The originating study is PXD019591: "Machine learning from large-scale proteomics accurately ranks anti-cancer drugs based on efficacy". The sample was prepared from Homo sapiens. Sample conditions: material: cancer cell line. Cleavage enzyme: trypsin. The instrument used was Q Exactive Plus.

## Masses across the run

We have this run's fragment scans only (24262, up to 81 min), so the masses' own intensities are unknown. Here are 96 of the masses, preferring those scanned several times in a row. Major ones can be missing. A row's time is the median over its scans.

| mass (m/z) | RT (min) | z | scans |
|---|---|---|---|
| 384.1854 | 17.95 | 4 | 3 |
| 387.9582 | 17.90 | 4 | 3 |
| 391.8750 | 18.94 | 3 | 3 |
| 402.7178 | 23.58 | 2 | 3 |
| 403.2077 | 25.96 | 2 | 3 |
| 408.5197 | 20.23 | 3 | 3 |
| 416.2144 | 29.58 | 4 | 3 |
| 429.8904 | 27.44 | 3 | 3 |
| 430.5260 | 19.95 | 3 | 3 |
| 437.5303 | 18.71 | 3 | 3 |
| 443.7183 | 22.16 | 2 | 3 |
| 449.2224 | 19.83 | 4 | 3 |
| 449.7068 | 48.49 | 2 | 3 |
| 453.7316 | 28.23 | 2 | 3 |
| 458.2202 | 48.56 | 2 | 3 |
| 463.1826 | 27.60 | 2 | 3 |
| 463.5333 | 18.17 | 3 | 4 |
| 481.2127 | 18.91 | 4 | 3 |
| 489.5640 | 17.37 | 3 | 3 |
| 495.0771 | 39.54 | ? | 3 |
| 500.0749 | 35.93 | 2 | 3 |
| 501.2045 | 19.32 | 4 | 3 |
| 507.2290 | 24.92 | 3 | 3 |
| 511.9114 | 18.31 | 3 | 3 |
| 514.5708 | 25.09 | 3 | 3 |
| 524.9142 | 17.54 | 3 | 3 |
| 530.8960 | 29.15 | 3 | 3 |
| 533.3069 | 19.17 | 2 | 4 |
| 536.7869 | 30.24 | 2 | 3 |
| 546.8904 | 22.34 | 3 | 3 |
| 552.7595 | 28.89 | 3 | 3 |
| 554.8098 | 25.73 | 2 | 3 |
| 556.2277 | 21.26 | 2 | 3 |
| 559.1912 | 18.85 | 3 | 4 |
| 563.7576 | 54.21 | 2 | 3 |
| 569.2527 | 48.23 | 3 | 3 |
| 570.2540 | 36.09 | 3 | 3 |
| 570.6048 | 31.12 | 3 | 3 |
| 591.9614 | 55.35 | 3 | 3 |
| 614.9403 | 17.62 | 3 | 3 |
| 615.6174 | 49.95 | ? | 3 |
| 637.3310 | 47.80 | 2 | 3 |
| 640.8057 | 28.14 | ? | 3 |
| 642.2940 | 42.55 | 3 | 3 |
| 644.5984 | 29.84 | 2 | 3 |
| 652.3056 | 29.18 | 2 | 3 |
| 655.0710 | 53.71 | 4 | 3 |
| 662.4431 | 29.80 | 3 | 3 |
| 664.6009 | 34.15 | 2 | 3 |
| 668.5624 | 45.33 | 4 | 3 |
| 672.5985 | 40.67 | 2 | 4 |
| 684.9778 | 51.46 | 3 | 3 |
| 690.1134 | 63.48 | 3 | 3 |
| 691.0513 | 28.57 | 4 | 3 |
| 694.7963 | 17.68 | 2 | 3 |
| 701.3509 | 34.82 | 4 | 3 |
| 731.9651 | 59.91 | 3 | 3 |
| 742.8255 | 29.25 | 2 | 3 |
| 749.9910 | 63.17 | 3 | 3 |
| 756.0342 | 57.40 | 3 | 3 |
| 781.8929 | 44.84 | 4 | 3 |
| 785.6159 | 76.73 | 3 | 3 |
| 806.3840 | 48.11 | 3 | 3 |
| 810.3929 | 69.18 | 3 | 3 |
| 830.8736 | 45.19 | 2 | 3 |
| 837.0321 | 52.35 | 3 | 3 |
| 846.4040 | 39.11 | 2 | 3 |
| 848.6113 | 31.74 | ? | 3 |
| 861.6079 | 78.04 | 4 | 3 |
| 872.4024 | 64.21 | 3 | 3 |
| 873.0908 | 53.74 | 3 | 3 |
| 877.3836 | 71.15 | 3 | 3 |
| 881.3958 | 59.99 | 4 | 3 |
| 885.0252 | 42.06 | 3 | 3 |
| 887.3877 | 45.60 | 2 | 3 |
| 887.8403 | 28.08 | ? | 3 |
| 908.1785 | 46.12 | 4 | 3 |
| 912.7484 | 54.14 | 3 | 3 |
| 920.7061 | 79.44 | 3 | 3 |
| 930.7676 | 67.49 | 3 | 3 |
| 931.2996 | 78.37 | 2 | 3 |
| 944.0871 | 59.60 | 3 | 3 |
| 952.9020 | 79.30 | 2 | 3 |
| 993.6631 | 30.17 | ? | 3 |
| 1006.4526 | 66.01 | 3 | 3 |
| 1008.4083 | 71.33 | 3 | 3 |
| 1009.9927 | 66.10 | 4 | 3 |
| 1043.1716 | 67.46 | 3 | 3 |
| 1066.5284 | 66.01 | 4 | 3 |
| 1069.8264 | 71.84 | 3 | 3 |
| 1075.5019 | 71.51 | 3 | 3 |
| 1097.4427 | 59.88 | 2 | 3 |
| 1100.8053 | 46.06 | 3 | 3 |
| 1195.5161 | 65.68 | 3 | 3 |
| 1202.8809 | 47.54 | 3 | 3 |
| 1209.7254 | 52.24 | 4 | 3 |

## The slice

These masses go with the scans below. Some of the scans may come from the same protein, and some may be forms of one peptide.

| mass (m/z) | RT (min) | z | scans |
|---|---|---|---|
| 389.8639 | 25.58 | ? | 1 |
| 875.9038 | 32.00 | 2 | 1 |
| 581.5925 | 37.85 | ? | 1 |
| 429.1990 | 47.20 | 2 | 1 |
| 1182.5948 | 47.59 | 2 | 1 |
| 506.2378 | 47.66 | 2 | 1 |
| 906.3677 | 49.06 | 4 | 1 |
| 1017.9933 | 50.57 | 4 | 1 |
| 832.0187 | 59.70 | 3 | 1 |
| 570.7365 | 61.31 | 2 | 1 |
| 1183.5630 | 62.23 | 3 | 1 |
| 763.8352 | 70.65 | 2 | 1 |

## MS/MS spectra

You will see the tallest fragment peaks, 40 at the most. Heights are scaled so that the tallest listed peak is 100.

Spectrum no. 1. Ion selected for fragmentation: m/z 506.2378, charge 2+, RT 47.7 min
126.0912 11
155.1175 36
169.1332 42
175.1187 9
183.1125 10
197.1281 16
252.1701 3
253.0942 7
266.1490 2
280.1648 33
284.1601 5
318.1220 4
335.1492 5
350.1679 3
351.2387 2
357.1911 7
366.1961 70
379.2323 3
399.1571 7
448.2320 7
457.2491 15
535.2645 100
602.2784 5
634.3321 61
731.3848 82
Best match: S[+79.9663]LPVSIC[+57.0215]R (confidence 99%)
From: SAM and SH3 domain-containing protein 1 (SASH1, O94885)
Peak identities: int. PV-CO = 169.1332 | y_1+ = 175.1187 | b_2-H3PO4+ = 183.1125 | int. PV = 197.1281 | a_2+ = 253.0942 | int. PVS-H2O = 266.1490 | b_3-H3PO4+ = 280.1648 | int. PVS = 284.1601 | y_2-NH3+ = 318.1220 | y_2+ = 335.1492 | y_6-H2O++ = 357.1911 | y_6++ = 366.1961 | b_4-H3PO4+ = 379.2323 | y_3+ = 448.2320 | prec-H3PO4++ = 457.2491 | y_4+ = 535.2645 | y_5+ = 634.3321 | y_6+ = 731.3848

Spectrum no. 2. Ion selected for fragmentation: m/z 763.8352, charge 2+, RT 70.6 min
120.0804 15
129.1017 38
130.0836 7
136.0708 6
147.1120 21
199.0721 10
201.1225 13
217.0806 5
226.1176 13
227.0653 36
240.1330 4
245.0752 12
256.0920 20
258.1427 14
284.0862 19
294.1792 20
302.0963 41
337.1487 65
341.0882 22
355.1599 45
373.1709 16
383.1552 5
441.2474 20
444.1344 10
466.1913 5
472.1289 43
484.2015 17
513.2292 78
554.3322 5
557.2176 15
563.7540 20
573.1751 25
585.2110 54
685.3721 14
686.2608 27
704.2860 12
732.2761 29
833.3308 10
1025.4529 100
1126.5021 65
Best match: EDGVTPY[+79.9663]MIFFK (confidence 99%)
From: Translationally-controlled tumor protein (TPT1, P13693)
Peak identities: imm(F) = 120.0804 | y_1-H2O+ = 129.1017 | y_1+ = 147.1120 | int. VT = 201.1225 | a_2+ = 217.0806 | b_2-H2O+ = 227.0653 | int. GVT-H2O = 240.1330 | b_2+ = 245.0752 | int. GVT = 258.1427 | b_3-H2O+ = 284.0862 | y_2+ = 294.1792 | b_3+ = 302.0963 | int. PY[+79.9663] = 341.0882 | int. DGVT = 373.1709 | b_4-H2O+ = 383.1552 | y_3+ = 441.2474 | int. PY[+79.9663]M = 472.1289 | b_5-H2O+ = 484.2015 | y_7++ = 513.2292 | y_4+ = 554.3322 | y_8++ = 563.7540 | int. TPY[+79.9663]M = 573.1751 | int. PY[+79.9663]MI = 585.2110 | y_5+ = 685.3721 | int. PY[+79.9663]MIF = 732.2761 | y_7+ = 1025.4529 | y_8+ = 1126.5021

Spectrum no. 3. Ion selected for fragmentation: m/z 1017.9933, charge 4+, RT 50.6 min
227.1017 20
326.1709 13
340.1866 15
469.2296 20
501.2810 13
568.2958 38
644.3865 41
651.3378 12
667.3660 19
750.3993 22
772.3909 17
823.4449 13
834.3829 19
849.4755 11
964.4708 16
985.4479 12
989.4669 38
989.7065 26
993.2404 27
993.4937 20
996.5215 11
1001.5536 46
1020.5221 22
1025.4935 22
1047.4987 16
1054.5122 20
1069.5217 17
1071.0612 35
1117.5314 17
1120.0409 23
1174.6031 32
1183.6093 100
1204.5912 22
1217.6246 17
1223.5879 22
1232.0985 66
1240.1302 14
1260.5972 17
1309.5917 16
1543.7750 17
Best match: VPEIEVTVEGPNNNNPQTSAVRT[+79.9663]PTQTNGSNVPFKPR (confidence 25%); alternatively VPEIEVTVEGPNNNNPQTS[+79.9663]AVRTPTQTNGSNVPFKPR (confidence 15%); alternatively VPEIEVTVEGPNNNNPQT[+79.9663]SAVRTPTQTNGSNVPFKPR (confidence 5%); alternatively VPEIEVTVEGPNNNNPQTSAVRTPT[+79.9663]QTNGSNVPFKPR (confidence 5%)
From: General transcription factor II-I (GTF2I, P78347), if the peptide is right
Peak identities (top candidate): b_3+ = 326.1709 | int. PEI = 340.1866 | int. PEIE = 469.2296 | y_9++ = 501.2810 | b_5+ = 568.2958 | y_5+ = 644.3865 | b_6+ = 667.3660 | b_7-H2O+ = 750.3993 | b_8-H2O+ = 849.4755 | prec-H3PO4++++ = 993.4937 | b_9+ = 996.5215 | y_9+ = 1001.5536 | y_22-NH3++ = 1223.5879 | y_22++ = 1232.0985 | y_23-H3PO4++ = 1240.1302

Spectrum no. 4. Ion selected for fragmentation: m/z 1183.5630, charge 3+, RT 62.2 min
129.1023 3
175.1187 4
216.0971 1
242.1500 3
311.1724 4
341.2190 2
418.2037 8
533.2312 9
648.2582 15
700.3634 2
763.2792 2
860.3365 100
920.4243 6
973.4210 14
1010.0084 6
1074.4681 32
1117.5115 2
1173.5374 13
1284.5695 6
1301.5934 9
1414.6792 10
Best match: KINSS[+79.9663]PNVNTTASGVEDLNIIQVTIPDDDNER (confidence 70%); alternatively KINS[+79.9663]SPNVNTTASGVEDLNIIQVTIPDDDNER (confidence 20%)
From: General transcription factor II-I (GTF2I, P78347)
Peak identities (top candidate): y_1+ = 175.1187 | int. NT = 216.0971 | int. IQ = 242.1500 | int. PNV = 311.1724 | int. LNI = 341.2190 | y_3+ = 418.2037 | y_4+ = 533.2312 | y_5+ = 648.2582 | y_6+ = 763.2792 | y_7+ = 860.3365 | b_8+ = 920.4243 | y_8+ = 973.4210 | y_9+ = 1074.4681 | b_10-H2O+ = 1117.5115 | y_10+ = 1173.5374 | y_11-NH3+ = 1284.5695 | y_11+ = 1301.5934 | y_12+ = 1414.6792

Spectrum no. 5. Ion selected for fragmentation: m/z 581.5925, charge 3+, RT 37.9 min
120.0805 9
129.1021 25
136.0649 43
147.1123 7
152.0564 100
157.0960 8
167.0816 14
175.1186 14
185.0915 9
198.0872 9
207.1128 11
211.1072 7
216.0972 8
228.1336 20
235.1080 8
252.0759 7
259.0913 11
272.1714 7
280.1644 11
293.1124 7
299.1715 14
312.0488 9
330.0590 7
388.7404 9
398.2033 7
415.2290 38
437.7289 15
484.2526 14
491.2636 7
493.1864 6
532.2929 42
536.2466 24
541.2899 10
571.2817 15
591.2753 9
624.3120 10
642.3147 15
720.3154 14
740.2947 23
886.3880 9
Best match: VQAYEEPSVASS[+79.9663]PNGK (confidence 95%)
From: Ribonucleases P/MRP protein subunit POP1 (POP1, Q99575)
Peak identities: y_1-H2O+ = 129.1021 | y_1+ = 147.1123 | b_2-NH3+ = 211.1072 | b_2+ = 228.1336 | b_3+ = 299.1715 | y_4-NH3+ = 398.2033 | y_4+ = 415.2290 | y_5-H3PO4+ = 484.2526 | y_6-H3PO4+ = 571.2817 | b_5+ = 591.2753 | y_7-H3PO4+ = 642.3147 | b_6+ = 720.3154 | y_7+ = 740.2947 | b_8-H2O+ = 886.3880

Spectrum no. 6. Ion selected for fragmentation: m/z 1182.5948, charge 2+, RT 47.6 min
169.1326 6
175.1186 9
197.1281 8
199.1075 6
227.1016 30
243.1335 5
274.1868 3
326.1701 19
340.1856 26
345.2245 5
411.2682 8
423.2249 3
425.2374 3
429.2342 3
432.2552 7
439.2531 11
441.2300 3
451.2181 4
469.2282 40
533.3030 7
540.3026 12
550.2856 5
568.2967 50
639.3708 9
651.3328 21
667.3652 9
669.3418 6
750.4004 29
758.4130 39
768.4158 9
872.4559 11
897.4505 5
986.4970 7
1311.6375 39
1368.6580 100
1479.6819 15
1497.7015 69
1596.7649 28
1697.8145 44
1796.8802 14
Best match: VPEIEVTVEGPNNNNPQTSAVR (confidence 99%)
From: General transcription factor II-I (GTF2I, P78347)
Peak identities: a_2+ = 169.1326 | y_1+ = 175.1186 | b_2+ = 197.1281 | int. PE-CO = 199.1075 | int. PE = 227.1016 | int. EI = 243.1335 | y_2+ = 274.1868 | b_3+ = 326.1701 | int. PEI = 340.1856 | y_3+ = 345.2245 | int. EVTV = 429.2342 | y_4+ = 432.2552 | b_4+ = 439.2531 | int. PEIE = 469.2282 | y_5+ = 533.3030 | a_5+ = 540.3026 | b_5-H2O+ = 550.2856 | b_5+ = 568.2967 | a_6+ = 639.3708 | b_6+ = 667.3652 | int. PEIEVT = 669.3418 | b_7-H2O+ = 750.4004 | y_7+ = 758.4130 | b_7+ = 768.4158 | y_8+ = 872.4559 | y_9+ = 986.4970 | y_12+ = 1311.6375 | y_13+ = 1368.6580 | y_14-H2O+ = 1479.6819 | y_14+ = 1497.7015 | y_15+ = 1596.7649 | y_16+ = 1697.8145 | y_17+ = 1796.8802

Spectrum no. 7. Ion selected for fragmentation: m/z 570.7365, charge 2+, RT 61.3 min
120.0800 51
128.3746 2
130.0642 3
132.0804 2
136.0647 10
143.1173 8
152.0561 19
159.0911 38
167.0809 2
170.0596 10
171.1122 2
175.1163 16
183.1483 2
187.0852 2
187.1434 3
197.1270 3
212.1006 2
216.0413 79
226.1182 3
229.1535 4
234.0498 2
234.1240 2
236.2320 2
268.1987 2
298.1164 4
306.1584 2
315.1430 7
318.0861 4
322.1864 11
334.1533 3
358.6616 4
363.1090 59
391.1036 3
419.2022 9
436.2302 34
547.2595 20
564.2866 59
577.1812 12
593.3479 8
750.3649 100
Best match: Y[+79.9663]FWQNFR (confidence 99%)
From: SAM and SH3 domain-containing protein 1 (SASH1, O94885)
Peak identities: imm(F) = 120.0800 | imm(W) = 159.0911 | y_1+ = 175.1163 | a_1+ = 216.0413 | int. FW-CO = 306.1584 | int. WQ = 315.1430 | y_2+ = 322.1864 | int. FW = 334.1533 | a_2+ = 363.1090 | b_2+ = 391.1036 | y_3-NH3+ = 419.2022 | y_3+ = 436.2302 | y_4-NH3+ = 547.2595 | y_4+ = 564.2866 | b_3+ = 577.1812 | y_5+ = 750.3649

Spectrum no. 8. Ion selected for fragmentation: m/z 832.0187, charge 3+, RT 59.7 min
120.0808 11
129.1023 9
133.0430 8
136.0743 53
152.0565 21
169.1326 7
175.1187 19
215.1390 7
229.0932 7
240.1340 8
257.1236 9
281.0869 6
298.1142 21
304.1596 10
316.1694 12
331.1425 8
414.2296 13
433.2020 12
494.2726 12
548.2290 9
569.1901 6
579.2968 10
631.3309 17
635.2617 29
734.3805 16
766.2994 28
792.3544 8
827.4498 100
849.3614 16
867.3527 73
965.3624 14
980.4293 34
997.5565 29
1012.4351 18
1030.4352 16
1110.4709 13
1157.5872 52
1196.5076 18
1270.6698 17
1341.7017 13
Best match: [-17.0265]-QTS[+79.9663]KGEDVGYVASEITMSDEER (confidence 55%); alternatively [-17.0265]-QT[+79.9663]SKGEDVGYVASEITMSDEER (confidence 35%); alternatively [-17.0265]-QTSKGEDVGY[+79.9663]VASEITMSDEER (confidence 5%)
From: SAM and SH3 domain-containing protein 1 (SASH1, O94885)
Peak identities (top candidate): imm(Y) = 136.0743 | y_1+ = 175.1187 | y_2+ = 304.1596 | y_3+ = 433.2020 | y_4+ = 548.2290 | y_5+ = 635.2617 | y_6+ = 766.2994 | y_7+ = 867.3527 | b_9+ = 965.3624 | y_8+ = 980.4293 | b_10-H3PO4+ = 1030.4352 | y_10+ = 1196.5076

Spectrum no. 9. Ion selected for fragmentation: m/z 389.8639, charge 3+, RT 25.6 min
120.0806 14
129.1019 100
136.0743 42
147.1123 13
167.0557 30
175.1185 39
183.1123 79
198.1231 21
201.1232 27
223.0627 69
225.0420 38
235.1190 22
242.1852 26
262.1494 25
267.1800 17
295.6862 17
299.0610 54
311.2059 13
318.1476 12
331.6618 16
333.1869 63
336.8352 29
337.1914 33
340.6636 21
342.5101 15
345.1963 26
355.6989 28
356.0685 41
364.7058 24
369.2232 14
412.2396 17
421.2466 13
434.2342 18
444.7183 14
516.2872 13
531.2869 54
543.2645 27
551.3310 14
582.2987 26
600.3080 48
Best match: EVIKS[+79.9663]PTASR (confidence 99%)
From: SAM and SH3 domain-containing protein 1 (SASH1, O94885)
Peak identities: y_1+ = 175.1185 | a_2+ = 201.1232 | y_2+ = 262.1494 | y_3+ = 333.1869 | y_7-H3PO4++ = 364.7058 | y_8-H3PO4++ = 421.2466 | y_4+ = 434.2342 | b_8-H2O++ = 444.7183 | y_5+ = 531.2869 | y_6-H3PO4+ = 600.3080

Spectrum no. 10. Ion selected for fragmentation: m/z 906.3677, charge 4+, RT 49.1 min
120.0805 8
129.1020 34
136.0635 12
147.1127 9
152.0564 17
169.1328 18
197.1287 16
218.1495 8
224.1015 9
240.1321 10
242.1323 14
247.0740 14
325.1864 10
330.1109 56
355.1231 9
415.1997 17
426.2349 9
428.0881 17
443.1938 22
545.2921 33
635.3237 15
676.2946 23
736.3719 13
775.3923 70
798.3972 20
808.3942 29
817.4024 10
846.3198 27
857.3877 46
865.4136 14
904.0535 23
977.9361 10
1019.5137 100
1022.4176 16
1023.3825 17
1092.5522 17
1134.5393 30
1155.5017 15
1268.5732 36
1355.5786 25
Best match: MDT[+79.9663]IQEDPSTDSHMDEDGFEKDPFPNSSTAAK (confidence 85%)
From: Disintegrin and metalloproteinase domain-containing protein 17 (ADAM17, P78536)
Peak identities: imm(F) = 120.0805 | y_1-H2O+ = 129.1020 | y_1+ = 147.1127 | y_2+ = 218.1495 | b_2+ = 247.0740 | b_3-H3PO4+ = 330.1109 | b_3+ = 428.0881 | b_4-H3PO4+ = 443.1938 | y_8+ = 775.3923 | y_25+++ = 904.0535 | y_18++ = 977.9361 | y_10+ = 1019.5137 | y_11+ = 1134.5393 | y_21++ = 1155.5017 | y_25++ = 1355.5786

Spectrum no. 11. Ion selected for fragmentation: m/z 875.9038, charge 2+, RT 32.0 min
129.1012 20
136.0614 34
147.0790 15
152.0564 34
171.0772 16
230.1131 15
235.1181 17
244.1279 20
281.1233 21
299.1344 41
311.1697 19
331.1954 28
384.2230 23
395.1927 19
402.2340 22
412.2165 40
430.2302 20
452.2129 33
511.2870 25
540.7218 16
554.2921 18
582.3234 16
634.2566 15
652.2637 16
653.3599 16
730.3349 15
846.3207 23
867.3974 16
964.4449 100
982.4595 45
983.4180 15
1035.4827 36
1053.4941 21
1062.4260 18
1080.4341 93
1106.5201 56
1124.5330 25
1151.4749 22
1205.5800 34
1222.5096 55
Best match: GATSLVAAPHSSSSS[+79.9663]PSK (confidence 30%); alternatively GATSLVAAPHSSSS[+79.9663]SPSK (confidence 15%); alternatively GATSLVAAPHSSS[+79.9663]SSPSK (confidence 15%); alternatively GATSLVAAPHS[+79.9663]SSSSPSK (confidence 10%)
From: GTPase-activating protein and VPS9 domain-containing protein 1 (GAPVD1, Q14C86), if the peptide is right
Peak identities (top candidate): y_1-H2O+ = 129.1012 | b_3+ = 230.1131 | int. PH = 235.1181 | b_4-H2O+ = 299.1344 | y_3+ = 331.1954 | a_5+ = 402.2340 | b_5-H2O+ = 412.2165 | b_5+ = 430.2302 | b_6-H2O+ = 511.2870 | y_10++ = 540.7218 | b_7-H2O+ = 582.3234 | b_8-H2O+ = 653.3599 | y_8+ = 846.3207 | prec-NH3++ = 867.3974 | y_10-H3PO4+ = 982.4595 | y_11-H3PO4+ = 1053.4941 | y_10-H2O+ = 1062.4260 | y_10+ = 1080.4341 | y_12-H3PO4+ = 1124.5330 | y_11+ = 1151.4749 | y_12+ = 1222.5096

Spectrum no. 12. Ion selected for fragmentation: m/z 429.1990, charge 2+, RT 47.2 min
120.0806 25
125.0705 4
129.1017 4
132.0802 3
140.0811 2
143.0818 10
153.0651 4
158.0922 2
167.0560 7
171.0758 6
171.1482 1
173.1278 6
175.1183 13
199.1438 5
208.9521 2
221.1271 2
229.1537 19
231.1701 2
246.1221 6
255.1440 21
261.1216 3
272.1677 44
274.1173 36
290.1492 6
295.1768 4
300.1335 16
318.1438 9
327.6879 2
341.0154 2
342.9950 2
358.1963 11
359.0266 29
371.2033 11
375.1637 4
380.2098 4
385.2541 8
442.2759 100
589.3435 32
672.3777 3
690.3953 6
Best match: S[+79.9663]TFGIPR (confidence 90%); alternatively ST[+79.9663]FGIPR (confidence 10%)
From: General transcription factor II-I (GTF2I, P78347)
Peak identities (top candidate): imm(F) = 120.0806 | y_1-NH3+ = 158.0922 | b_2-H3PO4+ = 171.0758 | y_1+ = 175.1183 | y_2-NH3+ = 255.1440 | y_2+ = 272.1677 | y_5++ = 295.1768 | b_3-H3PO4+ = 318.1438 | b_4-H3PO4+ = 375.1637 | prec-H3PO4++ = 380.2098 | y_3+ = 385.2541 | y_4+ = 442.2759 | y_5+ = 589.3435 | y_6-H2O+ = 672.3777 | y_6+ = 690.3953

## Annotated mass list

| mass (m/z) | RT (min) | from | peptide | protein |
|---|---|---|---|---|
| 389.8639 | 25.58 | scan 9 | EVIKS[+79.9663]PTASR | SASH1 |
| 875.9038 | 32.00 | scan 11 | GATSLVAAPHSSSSS[+79.9663]PSK (only a guess) | GAPVD1, if the peptide is right |
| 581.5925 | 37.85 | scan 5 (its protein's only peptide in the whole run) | VQAYEEPSVASS[+79.9663]PNGK | POP1 (rests on one peptide) |
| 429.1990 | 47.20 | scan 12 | S[+79.9663]TFGIPR (site uncertain) | GTF2I |
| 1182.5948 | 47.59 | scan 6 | VPEIEVTVEGPNNNNPQTSAVR | GTF2I |
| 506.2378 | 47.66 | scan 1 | S[+79.9663]LPVSIC[+57.0215]R | SASH1 |
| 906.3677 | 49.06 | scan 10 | MDT[+79.9663]IQEDPSTDSHMDEDGFEKDPFPNSSTAAK | ADAM17 |
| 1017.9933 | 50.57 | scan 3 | VPEIEVTVEGPNNNNPQTSAVRT[+79.9663]PTQTNGSNVPFKPR (only a guess) | GTF2I, if the peptide is right |
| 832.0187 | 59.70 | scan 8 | [-17.0265]-QTS[+79.9663]KGEDVGYVASEITMSDEER (site uncertain) | SASH1 |
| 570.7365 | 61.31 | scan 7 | Y[+79.9663]FWQNFR | SASH1 |
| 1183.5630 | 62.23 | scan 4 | KINSS[+79.9663]PNVNTTASGVEDLNIIQVTIPDDDNER (site uncertain) | GTF2I |
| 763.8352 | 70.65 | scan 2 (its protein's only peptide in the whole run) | EDGVTPY[+79.9663]MIFFK | TPT1 (rests on one peptide) |

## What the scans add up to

- Scans 1, 7, 8 and 9: 4 peptides of SAM and SH3 domain-containing protein 1 (SASH1, O94885). These scans cover residues 153-159, 168-189, 438-447 and 813-820 of its 1247 residues.
- Scans 4, 6 and 12: 3 peptides of General transcription factor II-I (GTF2I, P78347). These scans cover residues 681-702, 784-790 and 827-858 of its 998 residues. Scan 3 may belong here too.